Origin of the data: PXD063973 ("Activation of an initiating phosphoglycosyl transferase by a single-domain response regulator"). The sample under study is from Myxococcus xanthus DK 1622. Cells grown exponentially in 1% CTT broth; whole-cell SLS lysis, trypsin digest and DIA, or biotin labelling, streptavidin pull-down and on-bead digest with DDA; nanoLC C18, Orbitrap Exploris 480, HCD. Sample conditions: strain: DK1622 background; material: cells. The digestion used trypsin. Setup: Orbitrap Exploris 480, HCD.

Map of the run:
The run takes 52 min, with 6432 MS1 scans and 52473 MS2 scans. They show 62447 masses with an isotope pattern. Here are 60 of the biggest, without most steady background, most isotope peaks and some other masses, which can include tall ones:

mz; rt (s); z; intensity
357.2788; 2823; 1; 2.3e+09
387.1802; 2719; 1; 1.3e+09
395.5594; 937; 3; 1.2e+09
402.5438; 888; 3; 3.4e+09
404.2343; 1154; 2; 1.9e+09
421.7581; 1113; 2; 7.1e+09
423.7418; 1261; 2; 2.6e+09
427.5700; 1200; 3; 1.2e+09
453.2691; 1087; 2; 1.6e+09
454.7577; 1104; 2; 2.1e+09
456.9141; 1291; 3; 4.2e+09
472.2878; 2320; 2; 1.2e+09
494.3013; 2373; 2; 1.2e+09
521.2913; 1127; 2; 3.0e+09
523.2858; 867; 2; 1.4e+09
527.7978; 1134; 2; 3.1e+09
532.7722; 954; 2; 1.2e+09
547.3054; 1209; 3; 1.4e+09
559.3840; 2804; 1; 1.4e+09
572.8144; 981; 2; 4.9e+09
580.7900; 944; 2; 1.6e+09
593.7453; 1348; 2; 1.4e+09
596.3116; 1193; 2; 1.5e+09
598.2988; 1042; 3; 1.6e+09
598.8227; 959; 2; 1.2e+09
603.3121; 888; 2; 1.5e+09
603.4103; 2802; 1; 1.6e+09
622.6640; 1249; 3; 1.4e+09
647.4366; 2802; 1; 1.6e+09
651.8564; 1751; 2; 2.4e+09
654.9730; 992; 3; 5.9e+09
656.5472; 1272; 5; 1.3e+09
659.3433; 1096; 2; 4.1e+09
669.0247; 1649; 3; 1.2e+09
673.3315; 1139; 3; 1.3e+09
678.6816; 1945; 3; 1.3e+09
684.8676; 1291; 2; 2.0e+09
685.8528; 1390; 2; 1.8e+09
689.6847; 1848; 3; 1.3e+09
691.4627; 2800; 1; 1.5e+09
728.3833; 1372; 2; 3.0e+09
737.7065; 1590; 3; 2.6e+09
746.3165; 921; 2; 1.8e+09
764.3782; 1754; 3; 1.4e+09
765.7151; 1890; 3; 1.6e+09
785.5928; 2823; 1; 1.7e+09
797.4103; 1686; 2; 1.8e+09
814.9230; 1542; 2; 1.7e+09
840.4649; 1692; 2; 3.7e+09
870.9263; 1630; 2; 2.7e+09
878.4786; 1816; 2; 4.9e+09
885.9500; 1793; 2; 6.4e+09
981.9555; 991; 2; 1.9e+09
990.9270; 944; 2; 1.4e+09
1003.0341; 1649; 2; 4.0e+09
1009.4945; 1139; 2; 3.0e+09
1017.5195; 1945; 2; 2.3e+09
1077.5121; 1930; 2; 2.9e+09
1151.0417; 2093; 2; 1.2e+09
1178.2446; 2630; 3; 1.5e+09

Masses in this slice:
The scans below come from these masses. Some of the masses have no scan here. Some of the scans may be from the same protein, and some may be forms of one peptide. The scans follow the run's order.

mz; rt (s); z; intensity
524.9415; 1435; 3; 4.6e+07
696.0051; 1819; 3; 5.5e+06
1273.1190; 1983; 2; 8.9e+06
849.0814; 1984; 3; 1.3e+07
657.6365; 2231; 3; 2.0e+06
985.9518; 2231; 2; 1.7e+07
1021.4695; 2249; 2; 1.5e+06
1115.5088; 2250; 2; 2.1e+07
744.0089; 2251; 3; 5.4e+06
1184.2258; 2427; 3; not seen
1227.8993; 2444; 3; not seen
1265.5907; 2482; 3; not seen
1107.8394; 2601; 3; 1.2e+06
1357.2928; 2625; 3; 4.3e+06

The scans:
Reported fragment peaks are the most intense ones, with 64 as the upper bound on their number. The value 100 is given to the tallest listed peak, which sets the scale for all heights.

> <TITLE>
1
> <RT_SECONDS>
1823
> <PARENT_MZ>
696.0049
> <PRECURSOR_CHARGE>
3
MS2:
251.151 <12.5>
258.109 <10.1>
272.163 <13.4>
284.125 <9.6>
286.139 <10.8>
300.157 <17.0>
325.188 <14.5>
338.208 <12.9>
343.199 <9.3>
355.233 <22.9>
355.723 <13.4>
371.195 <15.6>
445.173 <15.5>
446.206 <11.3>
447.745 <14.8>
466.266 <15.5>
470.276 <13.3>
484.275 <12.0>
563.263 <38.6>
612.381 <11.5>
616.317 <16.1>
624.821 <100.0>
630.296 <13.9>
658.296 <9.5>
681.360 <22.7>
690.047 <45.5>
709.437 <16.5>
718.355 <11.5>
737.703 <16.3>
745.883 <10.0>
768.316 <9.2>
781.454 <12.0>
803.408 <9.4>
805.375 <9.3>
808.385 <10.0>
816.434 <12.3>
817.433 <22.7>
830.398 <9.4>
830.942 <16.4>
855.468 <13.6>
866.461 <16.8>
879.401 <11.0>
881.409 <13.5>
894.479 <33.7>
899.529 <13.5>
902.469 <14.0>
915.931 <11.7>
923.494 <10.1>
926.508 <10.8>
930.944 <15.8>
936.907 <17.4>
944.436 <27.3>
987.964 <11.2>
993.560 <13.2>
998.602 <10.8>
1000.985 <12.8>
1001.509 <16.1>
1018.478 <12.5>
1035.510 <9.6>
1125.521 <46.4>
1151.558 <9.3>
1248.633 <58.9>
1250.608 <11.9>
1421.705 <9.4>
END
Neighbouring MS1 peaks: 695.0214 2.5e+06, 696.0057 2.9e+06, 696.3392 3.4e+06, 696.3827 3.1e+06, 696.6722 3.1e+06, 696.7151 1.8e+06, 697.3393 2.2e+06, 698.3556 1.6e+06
Peak assignments: 616.317 -> b6 | 325.188 -> b4-H2O | 881.409 -> y8-H2O | 272.163 -> b3 | 808.385 -> b16-H2O²⁺ | 1421.705 -> b14 | 830.398 -> b8-H2O | 343.199 -> b4
Top hit: VATAC[Carbamidomethyl]LMTKPGGFSPDYSAL (low)

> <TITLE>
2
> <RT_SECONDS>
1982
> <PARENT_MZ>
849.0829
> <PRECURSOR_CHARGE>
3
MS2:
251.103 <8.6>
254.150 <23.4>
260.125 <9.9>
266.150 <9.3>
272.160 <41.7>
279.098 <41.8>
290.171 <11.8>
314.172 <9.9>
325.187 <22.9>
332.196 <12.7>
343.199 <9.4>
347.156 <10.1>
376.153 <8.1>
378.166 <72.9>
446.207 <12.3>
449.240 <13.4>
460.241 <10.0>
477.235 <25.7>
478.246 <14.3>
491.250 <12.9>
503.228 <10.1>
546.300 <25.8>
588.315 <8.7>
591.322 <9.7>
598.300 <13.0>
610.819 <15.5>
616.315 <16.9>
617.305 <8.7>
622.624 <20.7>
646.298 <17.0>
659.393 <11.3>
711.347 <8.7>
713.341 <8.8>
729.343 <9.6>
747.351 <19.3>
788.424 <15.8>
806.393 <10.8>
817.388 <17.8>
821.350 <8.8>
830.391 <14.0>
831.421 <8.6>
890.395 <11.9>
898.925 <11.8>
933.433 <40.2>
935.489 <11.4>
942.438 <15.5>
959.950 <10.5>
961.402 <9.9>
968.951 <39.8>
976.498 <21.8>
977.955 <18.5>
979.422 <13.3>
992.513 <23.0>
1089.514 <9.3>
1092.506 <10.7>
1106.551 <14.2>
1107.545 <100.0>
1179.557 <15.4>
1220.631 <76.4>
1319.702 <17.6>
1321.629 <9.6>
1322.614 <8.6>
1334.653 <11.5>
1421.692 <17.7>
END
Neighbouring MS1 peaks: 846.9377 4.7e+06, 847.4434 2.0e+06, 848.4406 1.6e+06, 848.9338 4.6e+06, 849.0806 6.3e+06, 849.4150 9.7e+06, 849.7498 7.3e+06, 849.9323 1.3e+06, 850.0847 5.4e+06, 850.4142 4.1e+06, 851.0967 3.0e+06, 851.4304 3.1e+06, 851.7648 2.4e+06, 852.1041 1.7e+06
Peak assignments: 272.160 -> b3 | 933.433 -> b18-H2O²⁺ | 968.951 -> b19-H2O²⁺ | 254.150 -> b3-H2O | 325.187 -> b4-H2O | 976.498 -> b9 | 747.351 -> b7 | 977.955 -> b19²⁺ | 817.388 -> b16²⁺ | 1421.692 -> b14 | 616.315 -> b6 | 942.438 -> b18²⁺ | 1179.557 -> y23-NH3²⁺ | 478.246 -> y5 | 830.391 -> b8-H2O | 598.300 -> b6-H2O | 446.207 -> int(TAC[Carbamidomethyl]L) | 898.925 -> b17²⁺ | 290.171 -> y3 | 1334.653 -> b13 | 347.156 -> int(STAS) | 503.228 -> b5 | 460.241 -> y5-H2O | 260.125 -> int(STA) | 729.343 -> b7-H2O | 343.199 -> b4 | 588.315 -> a6 | 711.347 -> b14²⁺ | 376.153 -> int(PDY)
Top hit: VATAC[Carbamidomethyl]LMTKPGGFSPDYSALSTASL (high)

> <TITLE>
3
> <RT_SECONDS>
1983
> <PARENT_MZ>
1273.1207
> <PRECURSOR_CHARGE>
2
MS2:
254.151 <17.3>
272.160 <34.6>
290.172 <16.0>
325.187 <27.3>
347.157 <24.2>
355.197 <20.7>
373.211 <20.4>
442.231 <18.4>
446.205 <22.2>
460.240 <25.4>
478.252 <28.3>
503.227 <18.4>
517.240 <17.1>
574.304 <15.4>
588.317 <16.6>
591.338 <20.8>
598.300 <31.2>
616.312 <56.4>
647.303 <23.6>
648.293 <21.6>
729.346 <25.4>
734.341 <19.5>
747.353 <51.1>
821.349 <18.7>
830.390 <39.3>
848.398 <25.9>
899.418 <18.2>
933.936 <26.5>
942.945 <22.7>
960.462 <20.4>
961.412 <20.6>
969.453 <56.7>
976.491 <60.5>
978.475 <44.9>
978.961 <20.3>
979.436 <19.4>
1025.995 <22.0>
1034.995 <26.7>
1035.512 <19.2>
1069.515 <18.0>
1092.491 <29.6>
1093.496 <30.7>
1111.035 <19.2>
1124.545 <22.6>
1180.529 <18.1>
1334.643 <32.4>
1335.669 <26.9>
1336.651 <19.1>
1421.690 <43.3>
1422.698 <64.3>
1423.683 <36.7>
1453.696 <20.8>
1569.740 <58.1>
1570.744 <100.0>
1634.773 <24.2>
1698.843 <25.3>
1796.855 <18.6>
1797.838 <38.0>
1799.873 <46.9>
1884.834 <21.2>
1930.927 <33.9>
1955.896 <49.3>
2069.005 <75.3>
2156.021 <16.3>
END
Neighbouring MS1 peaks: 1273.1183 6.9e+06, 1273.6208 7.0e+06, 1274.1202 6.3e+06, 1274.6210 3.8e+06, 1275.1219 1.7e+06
The same neutral mass as scan 2, in a different charge state and at about the same time. Shared peaks include that scan's b5, b6, b7, b9, b13, b14, y3 and y5.
Peak assignments: 1570.744 -> y16 iso1 | 1422.698 -> b14 iso1 | 976.491 -> b9 | 1569.740 -> y16 | 616.312 -> b6 | 747.353 -> b7 | 1421.690 -> b14 | 830.390 -> b8-H2O | 272.160 -> b3 | 1334.643 -> b13 | 598.300 -> b6-H2O | 478.252 -> y5 | 325.187 -> b4-H2O | 848.398 -> b8 | 729.346 -> b7-H2O | 460.240 -> y5-H2O | 347.157 -> int(STAS) | 647.303 -> int(PDYSAL) | 1124.545 -> y11 | 446.205 -> int(TAC[Carbamidomethyl]L) | 1025.995 -> b20-NH3²⁺ | 591.338 -> y6 | 373.211 -> y4-H2O | 503.227 -> b5 | 254.151 -> b3-H2O | 588.317 -> a6 | 290.172 -> y3
Top hit: VATAC[Carbamidomethyl]LMTKPGGFSPDYSALSTASL (high)

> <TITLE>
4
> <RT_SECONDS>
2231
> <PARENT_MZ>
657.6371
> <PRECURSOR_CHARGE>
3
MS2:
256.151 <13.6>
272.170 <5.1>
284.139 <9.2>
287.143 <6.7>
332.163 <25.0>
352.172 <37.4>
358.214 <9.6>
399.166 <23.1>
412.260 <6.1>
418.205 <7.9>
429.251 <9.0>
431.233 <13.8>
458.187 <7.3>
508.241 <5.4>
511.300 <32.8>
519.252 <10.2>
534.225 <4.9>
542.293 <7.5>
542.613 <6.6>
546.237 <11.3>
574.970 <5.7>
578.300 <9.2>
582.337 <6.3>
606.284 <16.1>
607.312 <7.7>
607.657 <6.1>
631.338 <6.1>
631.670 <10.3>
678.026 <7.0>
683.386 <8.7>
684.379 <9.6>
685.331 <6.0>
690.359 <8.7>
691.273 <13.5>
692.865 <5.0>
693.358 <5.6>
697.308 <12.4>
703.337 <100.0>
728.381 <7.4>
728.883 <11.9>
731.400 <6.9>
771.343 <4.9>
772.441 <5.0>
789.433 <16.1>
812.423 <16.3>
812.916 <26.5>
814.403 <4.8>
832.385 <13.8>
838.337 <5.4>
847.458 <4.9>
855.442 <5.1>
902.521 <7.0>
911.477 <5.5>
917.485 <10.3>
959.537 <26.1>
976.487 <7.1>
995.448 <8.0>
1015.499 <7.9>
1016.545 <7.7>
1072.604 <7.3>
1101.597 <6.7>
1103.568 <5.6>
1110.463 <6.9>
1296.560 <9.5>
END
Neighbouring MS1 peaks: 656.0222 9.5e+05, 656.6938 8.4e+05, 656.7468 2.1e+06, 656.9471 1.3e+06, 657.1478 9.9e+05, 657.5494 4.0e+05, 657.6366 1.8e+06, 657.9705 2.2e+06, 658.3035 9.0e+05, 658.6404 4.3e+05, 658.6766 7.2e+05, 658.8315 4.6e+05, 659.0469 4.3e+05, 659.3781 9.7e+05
Peak assignments: 703.337 -> y7 | 352.172 -> y7²⁺ | 332.163 -> b3 | 399.166 -> int(PWD) | 606.284 -> y6 | 431.233 -> b4 | 832.385 -> y8 | 691.273 -> int(PWDYE) | 697.308 -> y12²⁺ | 546.237 -> int(FPWD) | 519.252 -> y5 | 1296.560 -> y11 | 578.300 -> b5 | 995.448 -> y9 | 418.205 -> y4 | 458.187 -> int(PSTGD) | 1110.463 -> y10 | 685.331 -> y7-H2O
Top hit: SLMVFPWDYEPSTGDAR (high)

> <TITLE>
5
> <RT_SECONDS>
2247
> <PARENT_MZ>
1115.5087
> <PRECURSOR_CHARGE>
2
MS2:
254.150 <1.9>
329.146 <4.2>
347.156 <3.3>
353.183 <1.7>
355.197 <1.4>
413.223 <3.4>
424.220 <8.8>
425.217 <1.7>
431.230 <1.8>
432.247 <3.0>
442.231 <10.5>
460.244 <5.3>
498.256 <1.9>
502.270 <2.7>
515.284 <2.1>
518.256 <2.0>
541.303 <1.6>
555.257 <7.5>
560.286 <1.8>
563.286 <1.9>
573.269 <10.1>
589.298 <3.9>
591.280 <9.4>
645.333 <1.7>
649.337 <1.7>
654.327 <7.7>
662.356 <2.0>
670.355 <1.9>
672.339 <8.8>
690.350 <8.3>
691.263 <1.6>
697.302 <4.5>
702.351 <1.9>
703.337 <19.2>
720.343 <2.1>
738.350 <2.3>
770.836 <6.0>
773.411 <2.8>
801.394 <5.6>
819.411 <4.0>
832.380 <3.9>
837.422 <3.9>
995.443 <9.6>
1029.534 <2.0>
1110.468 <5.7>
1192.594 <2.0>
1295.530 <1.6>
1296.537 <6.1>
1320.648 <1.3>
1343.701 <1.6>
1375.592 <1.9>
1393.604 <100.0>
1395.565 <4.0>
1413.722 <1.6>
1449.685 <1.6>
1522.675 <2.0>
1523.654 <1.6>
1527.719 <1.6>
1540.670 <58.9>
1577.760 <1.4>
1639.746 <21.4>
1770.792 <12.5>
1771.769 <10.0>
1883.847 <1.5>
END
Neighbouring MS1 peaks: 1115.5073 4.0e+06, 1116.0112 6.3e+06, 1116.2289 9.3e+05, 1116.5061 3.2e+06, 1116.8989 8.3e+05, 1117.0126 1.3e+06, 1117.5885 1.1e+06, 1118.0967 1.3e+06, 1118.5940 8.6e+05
Compared with scan 4, this peptide measures about 259.11 Da heavier. The peaks in common include that scan's y7, y8, y9, y10, y11 and y12²⁺. Moved by the same mass: that scan's b3 to 591.280 (b6 here), b4 to 690.350 (b7 here), b5 to 837.422 (b8 here).
Peak assignments: 1393.604 -> y12 | 1540.670 -> y13 | 1639.746 -> y14 | 703.337 -> y7 | 1770.792 -> y15 | 442.231 -> b5-H2O | 573.269 -> b6-H2O | 995.443 -> y9 | 591.280 -> b6 | 672.339 -> b7-H2O | 690.350 -> b7 | 1296.537 -> y11 | 770.836 -> y13²⁺ | 1110.468 -> y10 | 460.244 -> b5 | 697.302 -> y12²⁺ | 329.146 -> b4-H2O | 819.411 -> b8-H2O | 832.380 -> y8 | 837.422 -> b8 | 347.156 -> b4 | 432.247 -> a5 | 662.356 -> a7 | 1522.675 -> y13-H2O | 563.286 -> a6 | 1375.592 -> y12-H2O | 431.230 -> int(SLMV) | 1523.654 -> y13-NH3 | 1883.847 -> y16
Top hit: STASLMVFPWDYEPSTGDAR (high)

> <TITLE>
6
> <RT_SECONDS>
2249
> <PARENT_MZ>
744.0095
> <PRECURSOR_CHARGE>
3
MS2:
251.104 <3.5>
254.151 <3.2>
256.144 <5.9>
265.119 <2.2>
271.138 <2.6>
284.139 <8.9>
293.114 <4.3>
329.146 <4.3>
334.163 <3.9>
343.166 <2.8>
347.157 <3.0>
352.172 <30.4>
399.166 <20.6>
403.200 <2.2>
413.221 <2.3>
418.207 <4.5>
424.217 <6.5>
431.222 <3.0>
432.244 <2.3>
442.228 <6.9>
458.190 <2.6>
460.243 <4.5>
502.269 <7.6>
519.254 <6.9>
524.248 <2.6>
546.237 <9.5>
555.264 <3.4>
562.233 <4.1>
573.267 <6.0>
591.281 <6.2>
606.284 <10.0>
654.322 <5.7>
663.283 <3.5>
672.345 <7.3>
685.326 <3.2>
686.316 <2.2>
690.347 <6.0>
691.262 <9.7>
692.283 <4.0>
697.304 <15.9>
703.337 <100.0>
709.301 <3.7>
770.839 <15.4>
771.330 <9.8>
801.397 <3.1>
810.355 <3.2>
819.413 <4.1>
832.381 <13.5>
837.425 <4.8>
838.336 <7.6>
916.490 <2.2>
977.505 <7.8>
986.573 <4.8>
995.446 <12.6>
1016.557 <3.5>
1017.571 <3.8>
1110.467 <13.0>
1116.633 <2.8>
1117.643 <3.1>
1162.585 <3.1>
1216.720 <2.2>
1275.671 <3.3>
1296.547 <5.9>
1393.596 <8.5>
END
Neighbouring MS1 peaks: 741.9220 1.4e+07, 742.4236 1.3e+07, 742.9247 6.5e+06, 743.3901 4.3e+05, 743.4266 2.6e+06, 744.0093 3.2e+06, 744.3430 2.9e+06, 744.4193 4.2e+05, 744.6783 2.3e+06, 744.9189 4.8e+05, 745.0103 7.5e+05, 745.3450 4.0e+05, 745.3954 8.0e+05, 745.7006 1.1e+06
The same neutral mass as scan 5, in a different charge state and at about the same time. The peaks in common include that scan's y7, y8, y9, y10, y11, y12, y12²⁺ and y13²⁺.
Peak assignments: 703.337 -> y7 | 352.172 -> y7²⁺ | 399.166 -> int(PWD) | 697.304 -> y12²⁺ | 770.839 -> y13²⁺ | 832.381 -> y8 | 1110.467 -> y10 | 995.446 -> y9 | 606.284 -> y6 | 546.237 -> int(FPWD) | 284.139 -> int(PW) | 1393.596 -> y12 | 672.345 -> b7-H2O | 442.228 -> b5-H2O | 519.254 -> y5 | 591.281 -> b6 | 690.347 -> b7 | 573.267 -> b6-H2O | 256.144 -> int(PW-CO) | 1296.547 -> y11 | 837.425 -> b8 | 460.243 -> b5 | 418.207 -> y4 | 293.114 -> int(YE) | 329.146 -> b4-H2O | 819.413 -> b8-H2O | 562.233 -> int(PWDY) | 685.326 -> y7-H2O | 347.157 -> b4 | 458.190 -> int(PSTGD) | 432.244 -> a5 | 265.119 -> int(YE-CO) | 686.316 -> y7-NH3 | 403.200 -> int(ASLM)
Top hit: STASLMVFPWDYEPSTGDAR (high)

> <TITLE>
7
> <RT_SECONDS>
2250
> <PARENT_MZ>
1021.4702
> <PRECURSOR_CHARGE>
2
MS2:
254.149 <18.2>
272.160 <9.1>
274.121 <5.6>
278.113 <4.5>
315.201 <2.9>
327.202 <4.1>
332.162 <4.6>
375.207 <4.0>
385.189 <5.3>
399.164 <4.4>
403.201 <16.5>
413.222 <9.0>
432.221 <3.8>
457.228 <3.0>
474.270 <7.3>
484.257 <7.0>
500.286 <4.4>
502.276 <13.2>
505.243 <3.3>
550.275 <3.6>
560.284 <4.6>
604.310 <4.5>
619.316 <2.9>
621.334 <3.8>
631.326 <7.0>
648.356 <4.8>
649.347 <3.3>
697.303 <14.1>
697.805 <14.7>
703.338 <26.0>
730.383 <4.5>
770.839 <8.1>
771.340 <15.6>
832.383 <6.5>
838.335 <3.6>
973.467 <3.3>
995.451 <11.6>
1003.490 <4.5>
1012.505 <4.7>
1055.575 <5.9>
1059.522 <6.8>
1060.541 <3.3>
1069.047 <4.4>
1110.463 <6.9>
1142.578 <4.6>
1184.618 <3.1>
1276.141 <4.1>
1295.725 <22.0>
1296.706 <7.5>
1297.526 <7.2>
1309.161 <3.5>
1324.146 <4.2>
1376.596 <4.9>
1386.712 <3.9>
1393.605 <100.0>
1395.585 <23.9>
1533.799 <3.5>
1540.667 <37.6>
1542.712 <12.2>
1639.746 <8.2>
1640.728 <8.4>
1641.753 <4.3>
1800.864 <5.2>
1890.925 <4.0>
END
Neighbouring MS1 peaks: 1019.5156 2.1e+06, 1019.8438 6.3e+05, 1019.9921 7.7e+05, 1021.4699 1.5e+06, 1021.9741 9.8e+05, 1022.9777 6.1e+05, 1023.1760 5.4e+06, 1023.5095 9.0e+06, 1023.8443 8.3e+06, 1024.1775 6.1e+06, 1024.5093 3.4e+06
Relative to scan 4, the neutral mass is about 71.04 Da heavier. Shared peaks include scan 4's y7, y8, y9, y10 and y12²⁺. Shifted by that mass: scan 4's b3 to 403.201 (b4 here), b4 to 502.276 (b5 here), b5 to 649.347 (b6 here).
Peak assignments: 1393.605 -> y12 | 1540.667 -> y13 | 703.338 -> y7 | 254.149 -> b3-H2O | 403.201 -> b4 | 697.805 -> y12²⁺ iso1 | 697.303 -> y12²⁺ | 502.276 -> b5 | 995.451 -> y9 | 272.160 -> b3 | 1639.746 -> y14 | 770.839 -> y13²⁺ | 631.326 -> b6-H2O | 484.257 -> b5-H2O | 1110.463 -> y10 | 832.383 -> y8 | 385.189 -> b4-H2O | 1376.596 -> y12-NH3 | 332.162 -> int(SLM) | 399.164 -> int(PWD) | 375.207 -> a4 | 649.347 -> b6
Top hit: ASLMVFPWDYEPSTGDAR (fairly high)

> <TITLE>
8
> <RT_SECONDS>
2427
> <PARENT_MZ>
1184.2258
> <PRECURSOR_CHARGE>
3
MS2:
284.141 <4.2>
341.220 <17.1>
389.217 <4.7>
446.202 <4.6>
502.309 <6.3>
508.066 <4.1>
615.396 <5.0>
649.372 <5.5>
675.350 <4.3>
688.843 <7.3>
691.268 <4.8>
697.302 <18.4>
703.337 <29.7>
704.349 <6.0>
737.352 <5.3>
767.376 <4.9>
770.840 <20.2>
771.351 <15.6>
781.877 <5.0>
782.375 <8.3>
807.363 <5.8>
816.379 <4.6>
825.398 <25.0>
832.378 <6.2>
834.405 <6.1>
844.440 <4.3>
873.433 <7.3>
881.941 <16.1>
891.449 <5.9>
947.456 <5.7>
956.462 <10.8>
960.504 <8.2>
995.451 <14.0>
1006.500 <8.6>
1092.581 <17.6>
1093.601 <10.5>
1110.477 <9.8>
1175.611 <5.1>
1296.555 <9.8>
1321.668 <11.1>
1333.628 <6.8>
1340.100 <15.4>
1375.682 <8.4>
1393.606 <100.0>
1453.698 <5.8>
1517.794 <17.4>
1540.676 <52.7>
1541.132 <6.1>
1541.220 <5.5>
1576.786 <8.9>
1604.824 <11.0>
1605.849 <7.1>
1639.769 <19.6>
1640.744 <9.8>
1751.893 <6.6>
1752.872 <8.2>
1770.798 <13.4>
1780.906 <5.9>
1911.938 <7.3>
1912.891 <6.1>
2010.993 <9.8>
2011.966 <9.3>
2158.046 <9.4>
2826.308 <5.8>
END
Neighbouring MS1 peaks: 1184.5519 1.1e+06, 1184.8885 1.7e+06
Compared with scan 6, this peptide measures about 1320.65 Da heavier. Recurring here: scan 6's y7, y8, y9, y10, y11, y12, y12²⁺ and y13²⁺. Shifted by that mass: that scan's b5 to 1780.906 (b18 here), b6 to 1911.938 (b19 here), b7 to 2010.993 (b20 here), b8 to 2158.046 (b21 here).
Peak assignments: 1393.606 -> y12 | 1540.676 -> y13 | 703.337 -> y7 | 825.398 -> b17-H2O²⁺ | 770.840 -> y13²⁺ | 1639.769 -> y14 | 697.302 -> y12²⁺ | 881.941 -> b18-H2O²⁺ | 995.451 -> y9 | 1770.798 -> y15 | 1321.668 -> b13 | 956.462 -> b19²⁺ | 1110.477 -> y10 | 2010.993 -> b20 | 1296.555 -> y11 | 2158.046 -> b21 | 782.375 -> b16-NH3²⁺ | 1911.938 -> b19 | 832.378 -> y8 | 834.405 -> b17²⁺ | 1780.906 -> b18 | 947.456 -> b19-H2O²⁺ | 781.877 -> b16-H2O²⁺ | 446.202 -> int(PGGFS) | 675.350 -> b7 | 284.141 -> int(PW)
Top hit: TKPGGFSPDYSALSTASLMVFPWDYEPSTGDAR (fairly high)

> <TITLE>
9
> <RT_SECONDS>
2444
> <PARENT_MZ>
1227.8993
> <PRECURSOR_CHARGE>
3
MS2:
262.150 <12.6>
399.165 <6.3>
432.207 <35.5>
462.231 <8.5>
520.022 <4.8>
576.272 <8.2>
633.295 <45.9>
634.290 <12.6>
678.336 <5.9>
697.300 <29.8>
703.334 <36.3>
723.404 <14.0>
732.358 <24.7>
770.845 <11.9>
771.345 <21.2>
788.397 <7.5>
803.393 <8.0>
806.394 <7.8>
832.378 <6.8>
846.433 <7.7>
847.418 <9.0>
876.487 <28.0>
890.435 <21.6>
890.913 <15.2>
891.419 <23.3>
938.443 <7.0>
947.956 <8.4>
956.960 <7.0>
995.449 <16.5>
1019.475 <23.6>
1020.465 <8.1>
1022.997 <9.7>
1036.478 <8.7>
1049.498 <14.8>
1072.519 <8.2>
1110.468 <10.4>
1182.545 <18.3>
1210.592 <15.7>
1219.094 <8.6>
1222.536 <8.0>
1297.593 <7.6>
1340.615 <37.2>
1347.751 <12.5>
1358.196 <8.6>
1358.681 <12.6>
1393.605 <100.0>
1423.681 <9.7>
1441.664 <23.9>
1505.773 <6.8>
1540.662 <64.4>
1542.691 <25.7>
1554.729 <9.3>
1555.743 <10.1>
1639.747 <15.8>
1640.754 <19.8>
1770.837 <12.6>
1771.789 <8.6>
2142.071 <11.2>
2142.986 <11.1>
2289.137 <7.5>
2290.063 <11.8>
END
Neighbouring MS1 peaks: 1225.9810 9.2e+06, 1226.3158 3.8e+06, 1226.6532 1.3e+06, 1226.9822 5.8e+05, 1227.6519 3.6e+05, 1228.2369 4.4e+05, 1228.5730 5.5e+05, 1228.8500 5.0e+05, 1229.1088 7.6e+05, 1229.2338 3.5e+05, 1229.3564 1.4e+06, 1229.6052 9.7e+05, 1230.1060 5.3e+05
Compared with scan 8, this peptide measures about 131.02 Da heavier. Recurring here: that scan's y8, y9, y10, y12, y12²⁺, y13, y13²⁺ and y14.
Peak assignments: 1393.605 -> y12 | 1540.662 -> y13 | 703.334 -> y7 | 697.300 -> y12²⁺ | 891.419 -> b18-NH3²⁺ | 771.345 -> y13²⁺ iso1 | 1640.754 -> b16 | 995.449 -> y9 | 1639.747 -> y14 | 890.913 -> b18-H2O²⁺ | 770.845 -> y13²⁺ | 2142.986 -> y19 | 1110.468 -> y10 | 947.956 -> b19-NH3²⁺ | 806.394 -> b8 | 2289.137 -> b22 | 832.378 -> y8 | 399.165 -> int(PWD)
Top hit: MTKPGGFSPDYSALSTASLMVFPWDYEPSTGDAR (fairly high)

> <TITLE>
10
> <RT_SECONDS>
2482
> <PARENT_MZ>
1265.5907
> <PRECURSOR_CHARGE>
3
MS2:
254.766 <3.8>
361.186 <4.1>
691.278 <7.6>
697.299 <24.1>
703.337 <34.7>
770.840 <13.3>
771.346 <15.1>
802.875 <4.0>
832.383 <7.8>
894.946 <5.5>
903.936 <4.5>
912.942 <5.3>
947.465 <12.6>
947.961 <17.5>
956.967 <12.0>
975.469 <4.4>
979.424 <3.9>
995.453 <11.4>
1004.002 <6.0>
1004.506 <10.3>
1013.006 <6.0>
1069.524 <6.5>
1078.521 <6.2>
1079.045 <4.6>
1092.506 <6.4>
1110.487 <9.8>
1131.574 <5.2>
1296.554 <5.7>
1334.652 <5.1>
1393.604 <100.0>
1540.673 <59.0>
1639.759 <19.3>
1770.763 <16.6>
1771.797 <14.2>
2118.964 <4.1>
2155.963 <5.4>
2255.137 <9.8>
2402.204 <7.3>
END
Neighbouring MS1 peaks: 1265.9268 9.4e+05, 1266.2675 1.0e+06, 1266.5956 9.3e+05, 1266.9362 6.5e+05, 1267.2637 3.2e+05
Relative to scan 9, this peptide measures about 113.07 Da heavier. Recurring here: scan 9's y8, y9, y10, y12, y12²⁺, y13, y13²⁺ and y14. Moved by the same mass: that scan's b22 to 2402.204 (b23 here).
Peak assignments: 1393.604 -> y12 | 1540.673 -> y13 | 703.337 -> y7 | 697.299 -> y12²⁺ | 1639.759 -> y14 | 947.961 -> b19-NH3²⁺ | 1770.763 -> y15 | 771.346 -> y13²⁺ iso1 | 770.840 -> y13²⁺ | 947.465 -> b19-H2O²⁺ | 995.453 -> y9 | 1004.506 -> b20-NH3²⁺ | 1110.487 -> y10 | 2255.137 -> b22 | 832.383 -> y8 | 691.278 -> int(PWDYE) | 2402.204 -> b23 | 1069.524 -> b21-H2O²⁺ | 1078.521 -> b21²⁺ | 1004.002 -> b20-H2O²⁺ | 1013.006 -> b20²⁺ | 1296.554 -> y11 | 912.942 -> b18²⁺ | 1334.652 -> b25-NH3²⁺ | 903.936 -> b18-H2O²⁺ | 361.186 -> y3
Top hit: LMTKPGGFSPDYSALSTASLMVFPWDYEPSTGDAR (fairly high)

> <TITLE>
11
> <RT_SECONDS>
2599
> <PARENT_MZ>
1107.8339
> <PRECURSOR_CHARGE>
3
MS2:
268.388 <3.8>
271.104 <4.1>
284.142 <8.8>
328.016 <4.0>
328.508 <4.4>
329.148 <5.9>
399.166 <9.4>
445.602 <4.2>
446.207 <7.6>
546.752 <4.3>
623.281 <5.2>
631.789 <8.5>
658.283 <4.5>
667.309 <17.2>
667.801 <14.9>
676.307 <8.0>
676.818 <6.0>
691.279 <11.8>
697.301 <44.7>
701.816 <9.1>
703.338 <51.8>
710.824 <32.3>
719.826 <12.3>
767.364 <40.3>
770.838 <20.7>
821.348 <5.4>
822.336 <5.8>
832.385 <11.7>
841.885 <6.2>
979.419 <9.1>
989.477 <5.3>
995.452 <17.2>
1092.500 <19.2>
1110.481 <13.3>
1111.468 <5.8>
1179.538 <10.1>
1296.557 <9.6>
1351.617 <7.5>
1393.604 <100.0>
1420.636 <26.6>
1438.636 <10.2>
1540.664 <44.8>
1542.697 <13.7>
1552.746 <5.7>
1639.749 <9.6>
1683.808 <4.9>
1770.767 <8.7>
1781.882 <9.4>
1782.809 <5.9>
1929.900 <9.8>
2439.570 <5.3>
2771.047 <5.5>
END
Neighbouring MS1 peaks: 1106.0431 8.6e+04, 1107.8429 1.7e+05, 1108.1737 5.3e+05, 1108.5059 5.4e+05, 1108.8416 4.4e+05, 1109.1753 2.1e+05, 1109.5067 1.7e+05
Against scan 8, the neutral mass is about 229.18 Da lighter. The peaks in common include scan 8's y10, y11, y12, y12²⁺, y13, y13²⁺, y14 and y15. Moved by the same mass: scan 8's b13 to 1092.500 (b11 here).
Peak assignments: 1393.604 -> y12 | 703.338 -> y7 | 1540.664 -> y13 | 697.301 -> y12²⁺ | 1420.636 -> b15-H2O | 770.838 -> y13²⁺ | 1092.500 -> b11 | 995.452 -> y9 | 1110.481 -> y10 | 832.385 -> y8 | 1438.636 -> b15 | 1179.538 -> b12 | 1296.557 -> y11 | 1639.749 -> y14 | 399.166 -> int(PWD) | 979.419 -> b10 | 284.142 -> int(PW) | 1770.767 -> y15 | 446.207 -> b5 | 1351.617 -> b14 | 821.348 -> b8 | 658.283 -> b7
Top hit: PGGFSPDYSALSTASLMVFPWDYEPSTGDAR (high)

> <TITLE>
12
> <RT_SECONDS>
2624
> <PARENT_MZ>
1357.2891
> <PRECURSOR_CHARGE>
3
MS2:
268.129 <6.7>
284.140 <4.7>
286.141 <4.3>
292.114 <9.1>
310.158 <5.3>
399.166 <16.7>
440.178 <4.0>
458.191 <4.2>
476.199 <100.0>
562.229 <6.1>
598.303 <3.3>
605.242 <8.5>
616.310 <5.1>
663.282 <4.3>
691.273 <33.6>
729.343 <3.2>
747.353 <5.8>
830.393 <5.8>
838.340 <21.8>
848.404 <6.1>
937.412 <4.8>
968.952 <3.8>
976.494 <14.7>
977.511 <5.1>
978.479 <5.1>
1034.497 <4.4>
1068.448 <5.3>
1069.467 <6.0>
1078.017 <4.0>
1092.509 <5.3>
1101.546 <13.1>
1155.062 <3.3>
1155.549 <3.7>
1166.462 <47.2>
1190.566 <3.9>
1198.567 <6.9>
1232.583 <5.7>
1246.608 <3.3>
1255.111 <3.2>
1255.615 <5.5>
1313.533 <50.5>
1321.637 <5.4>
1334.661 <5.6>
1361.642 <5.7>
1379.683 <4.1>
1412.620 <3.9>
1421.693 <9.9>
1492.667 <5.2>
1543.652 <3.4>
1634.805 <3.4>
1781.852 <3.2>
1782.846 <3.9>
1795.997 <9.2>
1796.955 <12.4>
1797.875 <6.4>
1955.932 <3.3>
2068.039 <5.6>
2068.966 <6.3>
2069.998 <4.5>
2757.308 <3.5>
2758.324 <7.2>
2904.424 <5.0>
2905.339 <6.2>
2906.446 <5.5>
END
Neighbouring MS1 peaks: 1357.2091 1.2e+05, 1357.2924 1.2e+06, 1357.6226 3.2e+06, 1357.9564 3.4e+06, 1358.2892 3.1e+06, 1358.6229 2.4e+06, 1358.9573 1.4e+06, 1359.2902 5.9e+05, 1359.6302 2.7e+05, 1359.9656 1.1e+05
Compared with scan 2, the neutral mass is about 1524.62 Da heavier. Shared peaks include scan 2's b6, b7, b9, b13 and b14.
Peak assignments: 476.199 -> y5 | 1313.533 -> y11 | 1166.462 -> y10 | 691.273 -> int(PWDYE) | 399.166 -> int(PWD) | 976.494 -> b9 | 1421.693 -> b14 | 292.114 -> y3 | 605.242 -> y6 | 2758.324 -> b27 iso1 | 1198.567 -> b24-H2O²⁺ | 268.129 -> int(PST-H2O) | 562.229 -> int(PWDY) | 848.404 -> b8 | 747.353 -> b7 | 830.393 -> b8-H2O | 1334.661 -> b13 | 1255.615 -> b25-NH3²⁺ | 616.310 -> b6 | 2904.424 -> b28 | 284.140 -> int(PW) | 1034.497 -> b20²⁺ | 286.141 -> int(PST) | 458.191 -> y5-H2O | 1078.017 -> b21²⁺ | 1412.620 -> y12 | 968.952 -> b19-H2O²⁺ | 1155.549 -> b23-NH3²⁺ | 2757.308 -> b27 | 1543.652 -> y13 | 598.303 -> b6-H2O | 1155.062 -> b23-H2O²⁺ | 1255.111 -> b25-H2O²⁺ | 729.343 -> b7-H2O
Top hit: VATAC[Carbamidomethyl]LMTKPGGFSPDYSALSTASLMVFPWDYEPSTGD (fairly high)

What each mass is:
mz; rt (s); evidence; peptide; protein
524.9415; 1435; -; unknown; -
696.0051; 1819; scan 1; VATAC[Carbamidomethyl]LMTKPGGFSPDYSAL (uncertain); Phosphoribosyl transferase domain protein (Q1DDD8), if the peptide is right
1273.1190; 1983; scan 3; VATAC[Carbamidomethyl]LMTKPGGFSPDYSALSTASL; Phosphoribosyl transferase domain protein (Q1DDD8)
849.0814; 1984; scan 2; VATAC[Carbamidomethyl]LMTKPGGFSPDYSALSTASL; Phosphoribosyl transferase domain protein (Q1DDD8)
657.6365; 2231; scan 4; SLMVFPWDYEPSTGDAR; Phosphoribosyl transferase domain protein (Q1DDD8)
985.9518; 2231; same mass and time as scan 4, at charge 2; SLMVFPWDYEPSTGDAR; Phosphoribosyl transferase domain protein (Q1DDD8)
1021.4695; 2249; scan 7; ASLMVFPWDYEPSTGDAR; Phosphoribosyl transferase domain protein (Q1DDD8)
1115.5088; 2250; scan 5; STASLMVFPWDYEPSTGDAR; Phosphoribosyl transferase domain protein (Q1DDD8)
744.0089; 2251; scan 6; STASLMVFPWDYEPSTGDAR; Phosphoribosyl transferase domain protein (Q1DDD8)
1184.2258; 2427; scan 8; TKPGGFSPDYSALSTASLMVFPWDYEPSTGDAR; Phosphoribosyl transferase domain protein (Q1DDD8)
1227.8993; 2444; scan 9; MTKPGGFSPDYSALSTASLMVFPWDYEPSTGDAR; Phosphoribosyl transferase domain protein (Q1DDD8)
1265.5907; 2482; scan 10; LMTKPGGFSPDYSALSTASLMVFPWDYEPSTGDAR; Phosphoribosyl transferase domain protein (Q1DDD8)
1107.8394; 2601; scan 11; PGGFSPDYSALSTASLMVFPWDYEPSTGDAR; Phosphoribosyl transferase domain protein (Q1DDD8)
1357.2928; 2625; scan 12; VATAC[Carbamidomethyl]LMTKPGGFSPDYSALSTASLMVFPWDYEPSTGD; Phosphoribosyl transferase domain protein (Q1DDD8)

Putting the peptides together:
- Scans 2, 3, 4, 5, 6, 7, 8, 9, 10, 11 and 12: 9 peptides of Phosphoribosyl transferase domain protein (MXAN_1075, Q1DDD8). These scans cover residues 198-237 of its 247 residues. Scan 1 may belong here too.